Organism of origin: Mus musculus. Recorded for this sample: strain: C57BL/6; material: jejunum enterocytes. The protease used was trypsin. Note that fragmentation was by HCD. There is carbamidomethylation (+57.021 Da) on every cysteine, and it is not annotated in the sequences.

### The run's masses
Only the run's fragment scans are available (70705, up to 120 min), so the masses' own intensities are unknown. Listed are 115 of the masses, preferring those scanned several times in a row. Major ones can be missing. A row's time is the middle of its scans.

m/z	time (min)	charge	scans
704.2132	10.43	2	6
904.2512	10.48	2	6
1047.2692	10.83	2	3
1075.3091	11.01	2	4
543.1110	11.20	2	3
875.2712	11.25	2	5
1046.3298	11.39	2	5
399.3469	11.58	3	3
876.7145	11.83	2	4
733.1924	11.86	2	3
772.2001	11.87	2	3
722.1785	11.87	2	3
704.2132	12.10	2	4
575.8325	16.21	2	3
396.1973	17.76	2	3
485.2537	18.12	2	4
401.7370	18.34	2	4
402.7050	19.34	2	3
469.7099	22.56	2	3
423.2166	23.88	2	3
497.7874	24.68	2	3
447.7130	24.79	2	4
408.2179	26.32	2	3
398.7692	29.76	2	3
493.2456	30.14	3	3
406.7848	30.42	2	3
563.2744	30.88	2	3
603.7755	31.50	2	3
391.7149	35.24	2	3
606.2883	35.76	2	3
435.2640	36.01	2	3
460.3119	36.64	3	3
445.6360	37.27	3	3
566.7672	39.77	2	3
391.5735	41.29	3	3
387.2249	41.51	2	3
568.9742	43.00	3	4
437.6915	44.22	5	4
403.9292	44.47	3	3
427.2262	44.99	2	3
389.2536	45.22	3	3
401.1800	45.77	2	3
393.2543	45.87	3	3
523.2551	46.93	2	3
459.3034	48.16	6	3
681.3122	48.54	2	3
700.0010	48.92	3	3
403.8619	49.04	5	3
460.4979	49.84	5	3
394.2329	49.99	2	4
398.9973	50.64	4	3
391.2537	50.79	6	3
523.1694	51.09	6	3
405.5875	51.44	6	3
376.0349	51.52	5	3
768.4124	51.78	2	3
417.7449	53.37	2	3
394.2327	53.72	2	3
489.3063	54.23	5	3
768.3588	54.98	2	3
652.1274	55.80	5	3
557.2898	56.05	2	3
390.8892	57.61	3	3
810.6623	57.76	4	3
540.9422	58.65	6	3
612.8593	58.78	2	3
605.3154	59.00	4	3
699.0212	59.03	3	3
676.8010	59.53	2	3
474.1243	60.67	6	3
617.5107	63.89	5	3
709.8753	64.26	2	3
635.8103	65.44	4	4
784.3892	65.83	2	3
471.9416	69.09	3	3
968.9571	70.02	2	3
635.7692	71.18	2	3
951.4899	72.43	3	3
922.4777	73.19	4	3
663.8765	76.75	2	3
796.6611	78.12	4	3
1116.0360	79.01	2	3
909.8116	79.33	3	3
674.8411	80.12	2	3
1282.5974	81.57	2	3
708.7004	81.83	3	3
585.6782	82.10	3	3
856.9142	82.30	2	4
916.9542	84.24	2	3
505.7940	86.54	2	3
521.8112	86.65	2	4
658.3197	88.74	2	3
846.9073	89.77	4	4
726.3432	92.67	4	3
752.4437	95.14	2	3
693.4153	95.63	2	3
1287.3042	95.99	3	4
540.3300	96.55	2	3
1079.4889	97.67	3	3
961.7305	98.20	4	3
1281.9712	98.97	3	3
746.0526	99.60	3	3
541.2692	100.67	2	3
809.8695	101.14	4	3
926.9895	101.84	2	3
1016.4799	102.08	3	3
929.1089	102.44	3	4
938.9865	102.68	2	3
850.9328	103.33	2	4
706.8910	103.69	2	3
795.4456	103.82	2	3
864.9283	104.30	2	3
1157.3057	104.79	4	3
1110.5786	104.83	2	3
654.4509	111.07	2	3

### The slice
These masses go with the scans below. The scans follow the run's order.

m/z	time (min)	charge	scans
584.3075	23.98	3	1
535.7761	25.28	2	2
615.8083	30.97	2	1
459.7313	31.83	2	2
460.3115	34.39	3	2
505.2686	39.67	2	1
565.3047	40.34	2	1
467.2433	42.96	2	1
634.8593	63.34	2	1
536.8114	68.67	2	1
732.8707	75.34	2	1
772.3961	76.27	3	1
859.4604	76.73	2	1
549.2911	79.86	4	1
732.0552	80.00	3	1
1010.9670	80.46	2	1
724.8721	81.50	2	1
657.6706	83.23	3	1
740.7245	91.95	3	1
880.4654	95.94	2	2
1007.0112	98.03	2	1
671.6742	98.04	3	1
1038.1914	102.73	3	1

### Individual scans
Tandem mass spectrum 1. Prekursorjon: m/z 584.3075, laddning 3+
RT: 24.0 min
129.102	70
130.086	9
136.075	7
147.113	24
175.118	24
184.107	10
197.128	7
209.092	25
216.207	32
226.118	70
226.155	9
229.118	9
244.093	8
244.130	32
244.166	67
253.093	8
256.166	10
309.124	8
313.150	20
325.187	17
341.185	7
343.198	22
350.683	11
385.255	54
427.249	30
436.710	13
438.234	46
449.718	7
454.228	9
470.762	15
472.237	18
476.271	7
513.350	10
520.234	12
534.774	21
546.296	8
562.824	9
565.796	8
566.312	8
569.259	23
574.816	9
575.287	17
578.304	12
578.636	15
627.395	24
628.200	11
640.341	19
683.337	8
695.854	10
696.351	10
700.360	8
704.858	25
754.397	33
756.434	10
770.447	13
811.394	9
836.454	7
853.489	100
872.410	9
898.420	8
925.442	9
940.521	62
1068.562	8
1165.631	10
Assigned peaks: y(1) (175.12), b(2)-H2O (226.12), int. KP (226.16), int. VE (229.12), int. EN (244.09), b(2) (244.13), int. PQS (313.15), b(3)-H2O (325.19), b(3) (343.20), y(3) (385.26), y(7)^2 (427.25), b(8)^2 (449.72), b(4)-H2O (454.23), y(8)^2 (470.76), b(4) (472.24), y(4) (513.35), b(5)-NH3 (569.26), p-H2O^3 (578.30), p-NH3^3 (578.64), y(5) (627.40), y(11)^2 (640.34), b(6) (683.34), y(12)-H2O^2 (695.85), y(12)-NH3^2 (696.35), y(12)^2 (704.86), y(13)^2 (754.40), y(6) (756.43), b(7) (811.39), y(7)-NH3 (836.45), y(7) (853.49), b(8) (898.42), y(8) (940.52), y(10) (1165.63)
Best match: DKVENPQSPENKPLR
P(correct): 0.99

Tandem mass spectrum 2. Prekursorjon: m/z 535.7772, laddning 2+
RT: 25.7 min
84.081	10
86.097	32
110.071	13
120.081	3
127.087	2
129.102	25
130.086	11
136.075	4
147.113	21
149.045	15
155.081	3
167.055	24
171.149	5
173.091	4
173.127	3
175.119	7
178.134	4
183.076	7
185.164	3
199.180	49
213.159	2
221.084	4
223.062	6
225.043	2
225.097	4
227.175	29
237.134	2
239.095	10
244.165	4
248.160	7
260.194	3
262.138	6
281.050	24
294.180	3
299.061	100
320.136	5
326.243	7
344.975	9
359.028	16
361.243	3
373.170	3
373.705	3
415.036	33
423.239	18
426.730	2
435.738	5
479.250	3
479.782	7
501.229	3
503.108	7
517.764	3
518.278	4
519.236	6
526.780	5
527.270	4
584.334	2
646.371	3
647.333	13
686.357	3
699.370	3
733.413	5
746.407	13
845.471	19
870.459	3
Assigned peaks: immonium K-NH3 (84.08), immonium L/I (86.10), immonium H (110.07), y(1)-H2O (129.10), y(1)-NH3 (130.09), y(1) (147.11), a(2) (173.09), b(2)-H2O (183.08), y(2) (248.16), b(3)-H2O (320.14), y(3) (361.24), int. SAVD (373.17), y(8)-H2O^2 (426.73), y(8)^2 (435.74), y(9)^2 (479.25), p-H2O^2 (526.78), p-NH3^2 (527.27), y(6) (646.37), y(7) (733.41), y(8) (870.46)
Best match: [Acetyl]-ASHSAVDITK
P(correct): 0.70

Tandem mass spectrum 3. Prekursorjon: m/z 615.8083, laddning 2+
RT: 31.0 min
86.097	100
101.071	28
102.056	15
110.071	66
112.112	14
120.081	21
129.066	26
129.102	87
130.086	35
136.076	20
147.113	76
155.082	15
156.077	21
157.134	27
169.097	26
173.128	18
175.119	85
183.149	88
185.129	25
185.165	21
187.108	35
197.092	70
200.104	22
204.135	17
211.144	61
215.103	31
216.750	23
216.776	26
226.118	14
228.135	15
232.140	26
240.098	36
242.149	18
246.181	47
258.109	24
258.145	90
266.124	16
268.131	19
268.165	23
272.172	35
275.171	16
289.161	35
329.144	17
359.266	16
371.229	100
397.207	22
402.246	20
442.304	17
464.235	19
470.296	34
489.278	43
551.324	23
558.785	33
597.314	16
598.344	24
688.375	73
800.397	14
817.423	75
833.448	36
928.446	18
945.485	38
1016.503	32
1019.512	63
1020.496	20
Assigned peaks: immonium L/I (86.10), immonium Q (101.07), immonium E (102.06), y(1) (175.12), a(2) (187.11), b(2)-H2O (197.09), b(2) (215.10), int. LGG (228.14), y(2) (232.14), a(3) (258.15), b(3)-H2O (268.13), y(3) (289.16), int. AQE (329.14), y(4) (402.25), y(9)-H2O^2 (464.24), y(5) (489.28), y(7) (688.38), y(8)-NH3 (800.40), y(8) (817.42), y(9)-NH3 (928.45), y(9) (945.49), y(10) (1016.50)
Best match: [Acetyl]-ATAQEAQSLGGR
P(correct): 0.85

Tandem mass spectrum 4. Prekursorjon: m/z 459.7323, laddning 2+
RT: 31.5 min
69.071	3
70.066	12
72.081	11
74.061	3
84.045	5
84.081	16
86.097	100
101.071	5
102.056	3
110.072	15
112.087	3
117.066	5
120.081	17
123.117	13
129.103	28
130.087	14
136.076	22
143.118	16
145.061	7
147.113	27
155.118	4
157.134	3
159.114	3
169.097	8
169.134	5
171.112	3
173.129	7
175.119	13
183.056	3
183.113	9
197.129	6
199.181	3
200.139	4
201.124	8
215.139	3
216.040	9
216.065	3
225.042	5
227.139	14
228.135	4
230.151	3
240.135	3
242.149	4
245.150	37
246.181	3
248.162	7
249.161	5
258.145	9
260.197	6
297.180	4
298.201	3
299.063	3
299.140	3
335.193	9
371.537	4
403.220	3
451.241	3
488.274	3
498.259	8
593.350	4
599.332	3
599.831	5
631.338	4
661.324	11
Assigned peaks: immonium T (74.06), immonium K-NH3 (84.08), immonium L/I (86.10), a(2) (117.07), y(1)-H2O (129.10), y(1)-NH3 (130.09), immonium Y (136.08), b(2) (145.06), y(1) (147.11), a(3) (230.15), b(3)-H2O (240.14), y(2) (248.16), b(3) (258.15), y(3) (335.19), y(4) (498.26), y(5) (661.32)
Best match: SGLYYSTK
P(correct): 0.99

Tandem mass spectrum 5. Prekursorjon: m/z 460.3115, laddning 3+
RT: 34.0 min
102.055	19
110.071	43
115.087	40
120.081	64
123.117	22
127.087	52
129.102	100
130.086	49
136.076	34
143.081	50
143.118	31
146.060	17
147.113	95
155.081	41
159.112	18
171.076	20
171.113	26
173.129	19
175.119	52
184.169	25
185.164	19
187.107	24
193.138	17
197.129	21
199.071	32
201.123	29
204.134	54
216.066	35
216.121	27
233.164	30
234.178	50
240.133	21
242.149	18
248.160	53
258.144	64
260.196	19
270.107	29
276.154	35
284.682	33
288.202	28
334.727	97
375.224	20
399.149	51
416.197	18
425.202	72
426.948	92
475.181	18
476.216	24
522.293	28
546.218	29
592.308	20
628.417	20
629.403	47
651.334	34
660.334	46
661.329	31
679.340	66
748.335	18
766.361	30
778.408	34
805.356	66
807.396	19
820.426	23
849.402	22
Assigned peaks: no assignments
Best match: none found

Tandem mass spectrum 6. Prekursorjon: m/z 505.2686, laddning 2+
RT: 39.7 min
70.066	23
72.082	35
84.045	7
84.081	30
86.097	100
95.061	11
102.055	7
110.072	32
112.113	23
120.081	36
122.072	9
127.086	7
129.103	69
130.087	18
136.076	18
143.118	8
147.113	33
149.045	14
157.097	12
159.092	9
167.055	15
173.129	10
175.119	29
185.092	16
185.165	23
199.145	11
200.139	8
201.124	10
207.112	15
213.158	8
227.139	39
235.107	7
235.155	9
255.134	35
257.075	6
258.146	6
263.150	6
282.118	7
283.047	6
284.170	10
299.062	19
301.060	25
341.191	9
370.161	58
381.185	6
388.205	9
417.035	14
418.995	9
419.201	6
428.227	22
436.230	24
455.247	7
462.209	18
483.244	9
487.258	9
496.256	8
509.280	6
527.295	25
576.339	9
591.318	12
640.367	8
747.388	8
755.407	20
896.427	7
Assigned peaks: immonium V (72.08), immonium K-NH3 (84.08), immonium L/I (86.10), immonium H (110.07), a(1) (112.11), y(1)-H2O (129.10), y(1)-NH3 (130.09), y(1) (147.11), int. IV-CO (185.17), int. IV (213.16), a(2) (227.14), b(2) (255.13), int. SGH (282.12), y(2) (284.17), y(3) (341.19), b(3) (370.16), y(4) (428.23), b(4) (483.24), p-H2O^2 (496.26), y(5)-H2O (509.28), y(5) (527.30), y(7) (755.41)
Best match: [Delta:H(2)C(2)]-IDDIVSGHK
P(correct): 0.90

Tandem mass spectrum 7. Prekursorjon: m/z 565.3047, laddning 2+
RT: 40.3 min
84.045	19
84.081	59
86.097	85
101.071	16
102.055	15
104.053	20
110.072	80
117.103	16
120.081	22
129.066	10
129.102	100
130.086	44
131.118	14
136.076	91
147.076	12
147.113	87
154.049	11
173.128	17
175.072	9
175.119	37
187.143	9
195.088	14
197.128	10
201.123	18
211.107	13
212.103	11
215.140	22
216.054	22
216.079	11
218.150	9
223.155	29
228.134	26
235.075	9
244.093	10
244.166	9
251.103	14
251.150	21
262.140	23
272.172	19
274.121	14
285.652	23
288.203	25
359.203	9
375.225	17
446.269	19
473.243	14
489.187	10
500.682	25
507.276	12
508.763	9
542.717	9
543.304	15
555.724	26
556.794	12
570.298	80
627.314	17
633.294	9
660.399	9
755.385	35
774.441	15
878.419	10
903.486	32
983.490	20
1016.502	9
Assigned peaks: immonium K-NH3 (84.08), immonium L/I (86.10), y(1)-H2O (129.10), y(1)-NH3 (130.09), y(1) (147.11), y(2) (262.14), b(2) (274.12), y(3) (375.23), y(8)^2 (508.76), b(4) (543.30), p-NH3^2 (556.79), b(6) (755.39), b(8) (983.49)
Best match: LCLRPDIDK
P(correct): 0.99

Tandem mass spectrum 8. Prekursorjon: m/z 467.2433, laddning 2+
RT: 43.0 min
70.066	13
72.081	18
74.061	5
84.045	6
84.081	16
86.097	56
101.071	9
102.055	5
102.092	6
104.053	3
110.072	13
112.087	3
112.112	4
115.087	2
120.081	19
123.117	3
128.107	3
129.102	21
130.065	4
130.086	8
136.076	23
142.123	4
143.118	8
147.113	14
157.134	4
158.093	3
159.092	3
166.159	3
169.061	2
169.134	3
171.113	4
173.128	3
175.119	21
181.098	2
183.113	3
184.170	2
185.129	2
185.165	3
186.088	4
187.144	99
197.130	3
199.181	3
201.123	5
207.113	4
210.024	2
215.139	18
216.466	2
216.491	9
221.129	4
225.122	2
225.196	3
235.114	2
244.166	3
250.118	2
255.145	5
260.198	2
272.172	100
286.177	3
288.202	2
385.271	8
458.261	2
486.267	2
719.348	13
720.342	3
Assigned peaks: immonium P (70.07), a(1) (74.06), immonium L/I (86.10), immonium R-NH3 (112.09), immonium F (120.08), int. IA-CO (157.13), y(1)-NH3 (158.09), y(1) (175.12), int. IA (185.13), int. AN (186.09), a(2) (187.14), b(2)-H2O (197.13), b(2) (215.14), y(2)-NH3 (255.15), y(2) (272.17), b(3) (286.18), y(6) (719.35)
Best match: TIANFDPR
P(correct): 0.95

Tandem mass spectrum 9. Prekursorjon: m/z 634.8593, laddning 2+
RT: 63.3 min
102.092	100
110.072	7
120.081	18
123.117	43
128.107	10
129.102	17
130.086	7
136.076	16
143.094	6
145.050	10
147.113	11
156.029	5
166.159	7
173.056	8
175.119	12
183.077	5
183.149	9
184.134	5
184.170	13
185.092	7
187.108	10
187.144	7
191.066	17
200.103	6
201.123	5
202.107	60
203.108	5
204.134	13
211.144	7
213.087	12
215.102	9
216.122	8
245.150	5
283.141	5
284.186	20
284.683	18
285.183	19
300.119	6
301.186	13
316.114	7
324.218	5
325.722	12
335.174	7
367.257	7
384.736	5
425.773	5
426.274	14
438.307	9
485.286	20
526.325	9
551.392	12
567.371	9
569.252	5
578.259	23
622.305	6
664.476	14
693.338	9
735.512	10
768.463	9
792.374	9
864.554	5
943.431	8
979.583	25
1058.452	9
Assigned peaks: y(2)-H2O (173.06), y(2) (191.07), b(4) (438.31), b(5) (551.39), b(6) (664.48), b(7) (735.51), b(8) (864.55), b(9) (979.58)
Best match: KPLVIIAEDVDG
P(correct): 0.90

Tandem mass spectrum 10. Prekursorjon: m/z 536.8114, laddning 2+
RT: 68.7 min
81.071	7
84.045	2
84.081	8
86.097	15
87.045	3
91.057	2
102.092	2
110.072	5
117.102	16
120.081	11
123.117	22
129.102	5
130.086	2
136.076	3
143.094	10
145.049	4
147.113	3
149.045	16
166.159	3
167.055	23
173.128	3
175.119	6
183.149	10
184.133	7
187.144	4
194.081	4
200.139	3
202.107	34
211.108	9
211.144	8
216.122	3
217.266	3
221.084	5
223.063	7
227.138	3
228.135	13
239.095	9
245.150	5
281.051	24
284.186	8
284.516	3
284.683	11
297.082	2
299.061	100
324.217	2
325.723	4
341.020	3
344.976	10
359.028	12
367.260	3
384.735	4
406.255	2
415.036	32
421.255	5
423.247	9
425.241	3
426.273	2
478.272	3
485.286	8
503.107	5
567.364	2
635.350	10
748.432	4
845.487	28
Assigned peaks: immonium Q-NH3 (84.05), immonium L/I (86.10), immonium F (120.08), y(1) (175.12), a(2) (200.14), b(2)-NH3 (211.11), b(2) (228.14), y(3) (421.26), y(7)^2 (423.25), y(8)-H2O^2 (478.27), y(5) (635.35), y(6) (748.43), y(7) (845.49)
Best match: VQPLVDVFR
P(correct): 0.99

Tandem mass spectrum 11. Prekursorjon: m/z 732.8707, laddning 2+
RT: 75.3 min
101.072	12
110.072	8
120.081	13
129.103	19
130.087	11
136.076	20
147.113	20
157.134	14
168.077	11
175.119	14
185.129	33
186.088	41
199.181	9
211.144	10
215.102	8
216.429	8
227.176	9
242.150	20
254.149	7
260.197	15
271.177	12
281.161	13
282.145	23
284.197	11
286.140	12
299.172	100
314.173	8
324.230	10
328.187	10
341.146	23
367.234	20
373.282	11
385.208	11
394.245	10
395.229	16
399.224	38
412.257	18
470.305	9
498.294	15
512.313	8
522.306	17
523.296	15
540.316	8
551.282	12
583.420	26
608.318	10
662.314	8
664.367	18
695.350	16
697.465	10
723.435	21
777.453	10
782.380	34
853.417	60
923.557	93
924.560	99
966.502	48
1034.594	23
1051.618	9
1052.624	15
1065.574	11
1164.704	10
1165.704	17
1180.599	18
Assigned peaks: immonium Q (101.07), immonium F (120.08), y(1) (175.12)
Best match: M[Oxidation]VEFLQGIVPCR
P(correct): 0.55
Likely also present: LAVDVIASSFGQTR (2+), giving b(2) (185.13), b(3) (284.20), b(4) (399.22), b(5) (498.29), y(5) (608.32), y(6) (695.35), y(7) (782.38), y(8) (853.42), y(9) (966.50), y(10) (1065.57), y(11) (1180.60)

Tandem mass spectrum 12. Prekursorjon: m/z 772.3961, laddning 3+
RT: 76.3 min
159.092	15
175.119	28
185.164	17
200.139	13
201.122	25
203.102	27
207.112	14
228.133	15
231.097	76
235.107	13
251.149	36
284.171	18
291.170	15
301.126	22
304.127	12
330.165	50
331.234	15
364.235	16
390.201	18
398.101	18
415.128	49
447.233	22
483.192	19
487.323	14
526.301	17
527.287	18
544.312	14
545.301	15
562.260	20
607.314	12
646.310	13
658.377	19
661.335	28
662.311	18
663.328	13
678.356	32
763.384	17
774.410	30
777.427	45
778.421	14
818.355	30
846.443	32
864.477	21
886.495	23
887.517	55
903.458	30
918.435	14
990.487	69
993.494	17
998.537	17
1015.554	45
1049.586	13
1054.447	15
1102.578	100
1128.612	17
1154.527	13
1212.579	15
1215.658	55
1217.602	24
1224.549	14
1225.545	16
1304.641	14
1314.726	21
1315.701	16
Assigned peaks: b(2) (251.15), y(2) (284.17), b(3) (364.24), y(3) (447.23), y(4) (562.26), b(5) (607.31), y(5) (661.34), b(6) (678.36), y(6) (774.41), b(7) (777.43), b(8)-H2O (846.44), y(7) (903.46), y(8) (990.49), y(10) (1217.60), y(11) (1304.64)
Best match: LHLNEAVSFSNLSELVDYHK
P(correct): 0.99
Likely also present: TEVLSEDLLQIER (2+), giving y(1) (175.12), b(2) (231.10), b(3) (330.17), y(4) (545.30), y(7) (886.50), y(10) (1215.66), y(11) (1314.73)

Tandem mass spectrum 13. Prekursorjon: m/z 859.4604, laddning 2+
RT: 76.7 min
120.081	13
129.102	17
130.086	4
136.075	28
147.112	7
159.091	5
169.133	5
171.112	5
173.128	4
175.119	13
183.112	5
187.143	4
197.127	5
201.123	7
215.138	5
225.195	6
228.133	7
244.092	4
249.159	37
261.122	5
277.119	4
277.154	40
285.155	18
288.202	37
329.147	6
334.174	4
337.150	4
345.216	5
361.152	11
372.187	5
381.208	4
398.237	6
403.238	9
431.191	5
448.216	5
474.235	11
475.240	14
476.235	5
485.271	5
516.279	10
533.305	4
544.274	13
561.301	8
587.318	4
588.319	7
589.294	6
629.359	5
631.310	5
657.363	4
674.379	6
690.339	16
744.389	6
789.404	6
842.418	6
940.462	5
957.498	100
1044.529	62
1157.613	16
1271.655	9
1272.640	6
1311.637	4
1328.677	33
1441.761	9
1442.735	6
Assigned peaks: immonium Y (136.08), int. IG (171.11), int. LS-CO (173.13), y(1) (175.12), int. LS-H2O (183.11), int. LS (201.12), int. NL (228.13), a(2) (249.16), b(2) (277.15), int. IGN (285.16), y(2) (288.20), int. YIG (334.17), int. GNLS (372.19), int. IGNL (398.24), int. YIGN (448.22), a(5) (533.31), b(5)-NH3 (544.27), b(5) (561.30), y(5) (589.29), b(6)-NH3 (657.36), b(6) (674.38), y(6) (690.34), b(7)-NH3 (744.39), y(7) (789.40), y(9) (957.50), y(10) (1044.53), y(11) (1157.61), y(12) (1271.66), y(13) (1328.68), y(14) (1441.76)
Best match: LYIGNLSPAVTADDLR
P(correct): 0.99

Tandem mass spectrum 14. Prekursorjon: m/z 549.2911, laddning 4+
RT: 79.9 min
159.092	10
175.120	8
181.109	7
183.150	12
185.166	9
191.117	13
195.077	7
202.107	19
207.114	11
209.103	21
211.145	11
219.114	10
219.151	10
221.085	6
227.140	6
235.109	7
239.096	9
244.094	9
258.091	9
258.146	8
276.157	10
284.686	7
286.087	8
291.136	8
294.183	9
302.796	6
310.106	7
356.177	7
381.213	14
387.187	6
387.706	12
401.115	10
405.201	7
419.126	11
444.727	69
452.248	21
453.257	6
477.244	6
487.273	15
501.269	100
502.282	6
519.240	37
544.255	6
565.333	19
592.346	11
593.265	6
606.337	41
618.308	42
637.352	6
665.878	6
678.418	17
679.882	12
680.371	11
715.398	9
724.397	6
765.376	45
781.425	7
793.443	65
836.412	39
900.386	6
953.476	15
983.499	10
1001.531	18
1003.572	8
Assigned peaks: a(2) (181.11), int. PL-CO (183.15), int. AF-CO (191.12), b(2) (209.10), int. PL (211.15), int. AF (219.11), int. NE (244.09), y(2)-H2O (258.15), y(2) (276.16), b(3) (356.18), y(3)-H2O (387.19), b(7)^2 (387.71), y(3) (405.20), b(8)^2 (444.73), b(9)^2 (501.27), y(4) (519.24), b(11)^2 (606.34), y(5) (618.31), b(6) (637.35), b(12)^2 (679.88), b(13)^2 (715.40), y(6) (765.38), y(7) (836.41), y(8) (983.50), b(9) (1001.53)
Best match: HAFPLAHNLPLFAFVNEEK
P(correct): 0.99

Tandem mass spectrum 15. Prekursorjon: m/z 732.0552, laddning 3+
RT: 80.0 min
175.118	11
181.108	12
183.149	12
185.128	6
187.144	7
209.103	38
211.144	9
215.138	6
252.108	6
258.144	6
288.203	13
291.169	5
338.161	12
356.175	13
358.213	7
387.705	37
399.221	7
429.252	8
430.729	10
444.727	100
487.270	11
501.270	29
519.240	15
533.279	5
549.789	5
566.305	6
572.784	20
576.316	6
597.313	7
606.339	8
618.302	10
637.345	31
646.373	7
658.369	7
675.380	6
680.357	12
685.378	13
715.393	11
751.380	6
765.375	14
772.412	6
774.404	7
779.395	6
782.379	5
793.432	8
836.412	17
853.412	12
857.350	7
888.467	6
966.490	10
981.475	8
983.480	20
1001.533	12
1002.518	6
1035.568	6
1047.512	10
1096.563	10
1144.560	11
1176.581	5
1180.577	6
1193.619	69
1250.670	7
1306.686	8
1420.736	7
The same neutral mass as scan 14, in a different charge state and at about the same time. The peaks in common include that scan's b(9)^2, b(11)^2, b(13)^2, y(4), y(5), y(6), y(7) and y(8).
Assigned peaks: a(2) (181.11), int. PL-CO (183.15), int. LA (185.13), b(2) (209.10), int. PL (211.14), int. HN (252.11), y(2)-H2O (258.14), b(3)-H2O (338.16), b(3) (356.18), int. FPL (358.21), b(7)^2 (387.71), int. AFPL (429.25), b(8)^2 (444.73), b(9)^2 (501.27), y(4) (519.24), int. PLAHN (533.28), b(10)^2 (549.79), b(5) (566.31), int. PLFAF (576.32), y(10)^2 (597.31), b(11)^2 (606.34), y(5) (618.30), b(6) (637.35), int. PLFAFV (675.38), b(13)^2 (715.39), y(6) (765.38), b(7) (774.40), y(13)^2 (779.40), y(7) (836.41), y(8) (983.48), b(9) (1001.53), y(9) (1096.56), y(10)-NH3 (1176.58), y(10) (1193.62), y(11) (1306.69), y(12) (1420.74)
Best match: HAFPLAHNLPLFAFVNEEK
P(correct): 0.99

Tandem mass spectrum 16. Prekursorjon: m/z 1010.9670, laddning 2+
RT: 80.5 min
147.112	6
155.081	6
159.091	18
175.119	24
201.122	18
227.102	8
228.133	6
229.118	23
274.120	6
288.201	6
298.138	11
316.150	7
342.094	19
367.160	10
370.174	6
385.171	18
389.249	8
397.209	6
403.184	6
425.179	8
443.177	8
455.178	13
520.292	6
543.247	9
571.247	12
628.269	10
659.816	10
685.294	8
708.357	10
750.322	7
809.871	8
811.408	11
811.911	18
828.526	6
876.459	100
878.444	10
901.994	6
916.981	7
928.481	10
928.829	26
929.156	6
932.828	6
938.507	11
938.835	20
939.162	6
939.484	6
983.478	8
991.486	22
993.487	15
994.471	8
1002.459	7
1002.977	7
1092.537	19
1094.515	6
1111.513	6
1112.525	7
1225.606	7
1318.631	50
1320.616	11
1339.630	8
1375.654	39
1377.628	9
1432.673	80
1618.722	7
Assigned peaks: int. GP (155.08), immonium W (159.09), y(1) (175.12), a(2) (201.12), int. PE (227.10), b(2) (229.12), int. SW (274.12), y(2) (288.20), b(3)-H2O (298.14), b(3) (316.15), b(4)-H2O (385.17), y(3) (389.25), b(4) (403.18), int. PETD (443.18), y(4) (520.29), b(5)-H2O (571.25), b(6)-H2O (628.27), y(12)^2 (659.82), b(7)-H2O (685.29), y(6) (708.36), y(15)^2 (809.87), y(8) (876.46), y(9) (991.49), p-NH3^2 (1002.46), y(10) (1092.54), y(12) (1318.63), y(13) (1375.65), y(14) (1432.67), y(15) (1618.72)
Best match: DLSSWGGPETDPASTMTLR
P(correct): 0.99

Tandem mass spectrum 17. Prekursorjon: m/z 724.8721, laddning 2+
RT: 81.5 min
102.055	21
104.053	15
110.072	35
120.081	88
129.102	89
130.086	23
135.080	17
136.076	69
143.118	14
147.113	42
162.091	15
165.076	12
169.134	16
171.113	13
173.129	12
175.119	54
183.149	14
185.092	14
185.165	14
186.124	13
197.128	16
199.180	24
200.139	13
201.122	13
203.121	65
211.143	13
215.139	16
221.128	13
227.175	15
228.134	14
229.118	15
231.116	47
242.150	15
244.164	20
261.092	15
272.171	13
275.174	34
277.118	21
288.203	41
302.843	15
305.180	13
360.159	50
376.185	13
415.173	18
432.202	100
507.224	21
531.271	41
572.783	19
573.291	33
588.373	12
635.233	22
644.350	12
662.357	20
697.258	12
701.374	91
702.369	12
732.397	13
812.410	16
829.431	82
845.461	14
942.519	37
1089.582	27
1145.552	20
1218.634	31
Assigned peaks: immonium E (102.06), immonium M (104.05), immonium F (120.08), int. GI-CO (143.12), int. VP-CO (169.13), int. GI (171.11), y(1) (175.12), int. VP (197.13), int. VE-CO (201.12), a(2) (203.12), int. VE (229.12), b(2) (231.12), int. LQ (242.15), int. EF (277.12), b(3) (360.16), int. VEF (376.19), y(3)-NH3 (415.17), y(3) (432.20), b(4) (507.22), y(4) (531.27), y(5) (644.35), y(6) (701.37), y(7)-NH3 (812.41), y(7) (829.43), y(8) (942.52), y(9) (1089.58), y(10) (1218.63)
Best match: MVEFLQGIVPCR
P(correct): 0.99

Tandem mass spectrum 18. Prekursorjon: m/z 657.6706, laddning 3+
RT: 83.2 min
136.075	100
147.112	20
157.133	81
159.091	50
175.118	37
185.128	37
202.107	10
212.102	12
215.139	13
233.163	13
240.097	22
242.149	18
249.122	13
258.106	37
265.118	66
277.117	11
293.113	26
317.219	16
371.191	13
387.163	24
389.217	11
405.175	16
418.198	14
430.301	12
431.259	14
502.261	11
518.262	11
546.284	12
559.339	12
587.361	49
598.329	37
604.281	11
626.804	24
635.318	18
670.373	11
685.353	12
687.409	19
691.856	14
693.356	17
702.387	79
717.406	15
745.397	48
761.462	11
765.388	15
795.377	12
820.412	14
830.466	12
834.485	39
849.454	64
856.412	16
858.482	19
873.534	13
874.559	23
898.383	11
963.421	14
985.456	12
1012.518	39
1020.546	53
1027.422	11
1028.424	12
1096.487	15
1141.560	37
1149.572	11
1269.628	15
Assigned peaks: immonium Y (136.08), a(2) (157.13), y(1) (175.12), b(2) (185.13), int. EQ-H2O (240.10), int. LQ (242.15), int. EQ (258.11), int. EY-CO (265.12), int. EY (293.11), int. LEQ (371.19), int. EQF-H2O (387.16), int. QFL (389.22), int. EQF (405.18), int. LEQF (518.26), y(5) (587.36), y(10)-NH3^2 (626.80), y(10)^2 (635.32), b(6)-NH3 (685.35), y(11)^2 (691.86), b(6) (702.39), y(12)^2 (765.39), y(13)-H2O^2 (820.41), y(7) (849.45), y(8) (1012.52), y(9) (1141.56)
Best match: ALEQFLQEYFDGNLKR
P(correct): 0.99

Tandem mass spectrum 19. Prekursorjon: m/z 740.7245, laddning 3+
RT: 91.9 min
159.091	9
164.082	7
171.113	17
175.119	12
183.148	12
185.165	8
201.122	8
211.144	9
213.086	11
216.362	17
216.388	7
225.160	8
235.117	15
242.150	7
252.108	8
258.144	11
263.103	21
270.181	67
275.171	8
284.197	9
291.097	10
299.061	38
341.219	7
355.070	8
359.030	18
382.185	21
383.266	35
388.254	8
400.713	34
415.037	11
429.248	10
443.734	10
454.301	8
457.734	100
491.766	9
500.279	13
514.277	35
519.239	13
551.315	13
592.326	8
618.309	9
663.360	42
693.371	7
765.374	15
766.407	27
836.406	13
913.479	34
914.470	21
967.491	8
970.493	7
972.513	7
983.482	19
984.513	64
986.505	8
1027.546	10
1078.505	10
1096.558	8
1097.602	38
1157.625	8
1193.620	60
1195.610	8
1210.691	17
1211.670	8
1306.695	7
Compared with scan 15, the neutral mass is about 26.01 Da heavier. Shared peaks include that scan's y(4), y(5), y(6), y(7), y(8), y(9), y(10) and y(11). Shifted by that mass, divided by the ion's charge: that scan's b(2) to 235.12, b(3) to 382.19, b(5) to 592.33, b(6) to 663.36, b(7)^2 to 400.71.
Assigned peaks: b(1) (164.08), int. PL-CO (183.15), int. PL (211.14), b(2) (235.12), int. HN (252.11), y(2)-H2O (258.14), b(3) (382.19), b(7)^2 (400.71), int. AFPL (429.25), b(8)^2 (457.73), b(9)^2 (514.28), y(4) (519.24), b(5) (592.33), y(5) (618.31), b(6) (663.36), y(6) (765.37), y(7) (836.41), b(8) (914.47), y(8) (983.48), y(17)-H2O^2 (984.51), b(9) (1027.55), y(9) (1096.56), y(10) (1193.62), y(11) (1306.70)
Best match: [Delta:H(2)C(2)]-HAFPLAHNLPLFAFVNEEK
P(correct): 0.80

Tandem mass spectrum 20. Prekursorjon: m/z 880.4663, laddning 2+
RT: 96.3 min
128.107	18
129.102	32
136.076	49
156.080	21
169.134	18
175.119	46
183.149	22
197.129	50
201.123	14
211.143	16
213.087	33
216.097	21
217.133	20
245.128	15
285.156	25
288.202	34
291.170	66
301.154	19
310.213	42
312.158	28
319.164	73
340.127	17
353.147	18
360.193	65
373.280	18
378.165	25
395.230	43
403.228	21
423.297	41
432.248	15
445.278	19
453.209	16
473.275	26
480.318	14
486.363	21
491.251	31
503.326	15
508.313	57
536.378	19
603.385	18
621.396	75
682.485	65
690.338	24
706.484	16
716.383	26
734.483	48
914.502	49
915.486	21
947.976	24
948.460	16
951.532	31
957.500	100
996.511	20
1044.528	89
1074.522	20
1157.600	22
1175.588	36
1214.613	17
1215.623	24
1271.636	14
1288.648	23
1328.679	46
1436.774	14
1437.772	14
Relative to scan 13, this peptide measures about 42.01 Da heavier. The peaks in common include that scan's y(1), y(2), y(6), y(9), y(10), y(11) and y(13). Moved by the same mass: scan 13's b(2) to 319.16.
Assigned peaks: a(1) (128.11), immonium Y (136.08), y(1) (175.12), int. IGN (285.16), y(2) (288.20), a(2) (291.17), b(2)-H2O (301.15), b(2) (319.16), y(3) (403.23), b(3) (432.25), y(6) (690.34), y(9) (957.50), y(10) (1044.53), y(11) (1157.60), y(13) (1328.68)
Best match: [Acetyl]-LYIGNLSPAVTADDLR
P(correct): 0.85

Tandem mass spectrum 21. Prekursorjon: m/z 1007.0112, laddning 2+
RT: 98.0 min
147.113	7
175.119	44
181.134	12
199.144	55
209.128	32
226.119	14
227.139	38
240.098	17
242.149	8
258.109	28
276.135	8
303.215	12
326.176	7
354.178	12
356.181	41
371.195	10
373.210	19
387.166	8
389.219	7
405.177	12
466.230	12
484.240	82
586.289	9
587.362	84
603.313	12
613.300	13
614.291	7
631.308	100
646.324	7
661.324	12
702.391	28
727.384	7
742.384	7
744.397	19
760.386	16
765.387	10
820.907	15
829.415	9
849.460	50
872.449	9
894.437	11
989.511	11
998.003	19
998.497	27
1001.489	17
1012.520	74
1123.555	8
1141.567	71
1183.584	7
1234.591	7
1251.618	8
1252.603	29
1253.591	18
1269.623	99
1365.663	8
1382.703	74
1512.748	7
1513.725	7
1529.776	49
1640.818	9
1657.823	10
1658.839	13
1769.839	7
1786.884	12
Against scan 18, the neutral mass is about 42.02 Da heavier. Shared peaks include that scan's y(1), y(5), y(7), y(8), y(9) and y(12)^2. Moved by the same mass: that scan's b(2) to 227.14, b(6) to 744.40.
Assigned peaks: y(1) (175.12), a(2) (199.14), b(2)-H2O (209.13), b(2) (227.14), int. EQ-H2O (240.10), int. LQ (242.15), int. EQ (258.11), int. QF (276.14), y(2) (303.22), b(3) (356.18), int. LEQ (371.20), int. EQF-H2O (387.17), int. QFL (389.22), int. EQF (405.18), b(4)-H2O (466.23), b(4) (484.24), y(5) (587.36), a(5) (603.31), b(5)-H2O (613.30), b(5)-NH3 (614.29), b(5) (631.31), y(6) (702.39), b(6) (744.40), y(12)^2 (765.39), y(13)-NH3^2 (820.91), y(13)^2 (829.42), y(7) (849.46), b(7) (872.45), p-H2O^2 (998.00), p-NH3^2 (998.50), b(8) (1001.49), y(8) (1012.52), y(9)-H2O (1123.56), y(9) (1141.57), y(10)-H2O (1251.62), y(10)-NH3 (1252.60), y(10) (1269.62), y(11)-NH3 (1365.66), y(11) (1382.70), y(12)-NH3 (1512.75), y(12) (1529.78), y(13)-NH3 (1640.82), y(13) (1657.82), y(13) iso1 (1658.84), y(14)-NH3 (1769.84), y(14) (1786.88)
Best match: [Acetyl]-ALEQFLQEYFDGNLKR
P(correct): 0.85

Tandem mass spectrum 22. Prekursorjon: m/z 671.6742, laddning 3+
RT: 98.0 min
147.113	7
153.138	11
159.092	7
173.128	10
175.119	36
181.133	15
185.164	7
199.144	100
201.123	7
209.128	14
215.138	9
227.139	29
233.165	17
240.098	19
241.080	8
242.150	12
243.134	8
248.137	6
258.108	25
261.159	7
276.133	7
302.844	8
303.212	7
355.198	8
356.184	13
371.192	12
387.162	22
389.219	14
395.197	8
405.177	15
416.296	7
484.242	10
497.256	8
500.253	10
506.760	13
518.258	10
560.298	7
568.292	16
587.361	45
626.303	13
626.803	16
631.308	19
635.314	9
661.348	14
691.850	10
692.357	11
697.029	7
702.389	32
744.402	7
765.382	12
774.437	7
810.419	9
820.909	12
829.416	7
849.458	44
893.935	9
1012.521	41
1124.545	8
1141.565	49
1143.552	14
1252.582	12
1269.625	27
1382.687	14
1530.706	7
The same neutral mass as scan 21, at another charge and at about the same time. Shared peaks include scan 21's y(6), y(7), y(8), y(9), y(10), y(11), y(12)^2 and y(13)^2.
Assigned peaks: y(1) (175.12), a(2) (199.14), b(2)-H2O (209.13), int. LE-CO (215.14), b(2) (227.14), int. FL-CO (233.17), int. EQ-H2O (240.10), int. LQ (242.15), int. LE (243.13), int. QF-CO (248.14), int. EQ (258.11), int. FL (261.16), int. QF (276.13), y(2) (303.21), b(3) (356.18), int. LEQ (371.19), int. QFL (389.22), int. EQF (405.18), y(3) (416.30), b(4) (484.24), y(8)^2 (506.76), int. LEQF (518.26), y(5) (587.36), y(10)-H2O^2 (626.30), y(10)-NH3^2 (626.80), b(5) (631.31), y(10)^2 (635.31), y(11)^2 (691.85), y(11)^2 iso1 (692.36), y(6) (702.39), b(6) (744.40), y(12)^2 (765.38), y(13)-NH3^2 (820.91), y(13)^2 (829.42), y(7) (849.46), y(14)^2 (893.94), y(8) (1012.52), y(9)-NH3 (1124.55), y(9) (1141.57), y(10)-NH3 (1252.58), y(10) (1269.63), y(11) (1382.69)
Best match: [Acetyl]-ALEQFLQEYFDGNLKR
P(correct): 0.85

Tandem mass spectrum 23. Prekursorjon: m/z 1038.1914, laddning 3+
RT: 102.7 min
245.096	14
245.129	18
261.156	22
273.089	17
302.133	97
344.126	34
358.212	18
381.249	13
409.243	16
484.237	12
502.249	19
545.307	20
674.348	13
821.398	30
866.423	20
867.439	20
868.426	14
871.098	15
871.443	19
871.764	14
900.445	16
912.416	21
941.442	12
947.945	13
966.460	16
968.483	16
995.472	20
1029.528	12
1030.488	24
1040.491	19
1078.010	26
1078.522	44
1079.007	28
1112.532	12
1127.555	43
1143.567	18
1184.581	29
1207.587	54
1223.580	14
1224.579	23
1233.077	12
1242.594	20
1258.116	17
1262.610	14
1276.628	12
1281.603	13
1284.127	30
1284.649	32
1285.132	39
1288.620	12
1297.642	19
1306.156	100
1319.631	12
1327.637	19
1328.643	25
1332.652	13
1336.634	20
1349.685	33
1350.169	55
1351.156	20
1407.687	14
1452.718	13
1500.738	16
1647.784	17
Assigned peaks: b(3) (302.13), int. PFI (358.21), b(5)-H2O (484.24), b(5) (502.25), y(17)^2 (947.95), y(19)^2 (1078.01), y(9)-H2O (1078.52), y(20)^2 (1127.56), y(23)-NH3^2 (1297.64), y(23)^2 (1306.16)
Best match: TAELSPFIVFIAPTDQGTQTEALQQLQK with a potassium ion in place of a proton (+37.956 Da) (unlocalised)
P(correct): 0.40

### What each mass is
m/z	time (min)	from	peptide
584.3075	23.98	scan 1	DKVENPQSPENKPLR
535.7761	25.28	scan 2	[Acetyl]-ASHSAVDITK (uncertain)
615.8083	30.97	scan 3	[Acetyl]-ATAQEAQSLGGR
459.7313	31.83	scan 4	SGLYYSTK
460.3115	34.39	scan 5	unlabelled
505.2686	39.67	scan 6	[Delta:H(2)C(2)]-IDDIVSGHK
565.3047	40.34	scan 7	LCLRPDIDK
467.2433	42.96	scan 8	TIANFDPR
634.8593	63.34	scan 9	KPLVIIAEDVDG
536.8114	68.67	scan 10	VQPLVDVFR
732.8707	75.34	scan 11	M[Oxidation]VEFLQGIVPCR (uncertain)
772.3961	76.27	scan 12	LHLNEAVSFSNLSELVDYHK
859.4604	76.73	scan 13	LYIGNLSPAVTADDLR
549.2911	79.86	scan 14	HAFPLAHNLPLFAFVNEEK
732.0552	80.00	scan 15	HAFPLAHNLPLFAFVNEEK
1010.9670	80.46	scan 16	DLSSWGGPETDPASTMTLR
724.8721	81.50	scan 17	MVEFLQGIVPCR
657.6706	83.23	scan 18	ALEQFLQEYFDGNLKR
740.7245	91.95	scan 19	[Delta:H(2)C(2)]-HAFPLAHNLPLFAFVNEEK (uncertain)
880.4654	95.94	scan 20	[Acetyl]-LYIGNLSPAVTADDLR
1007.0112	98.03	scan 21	[Acetyl]-ALEQFLQEYFDGNLKR
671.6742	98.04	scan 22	[Acetyl]-ALEQFLQEYFDGNLKR
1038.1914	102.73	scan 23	TAELSPFIVFIAPTDQGTQTEALQQLQK with a potassium ion in place of a proton (+37.956 Da) (unlocalised) (only a guess)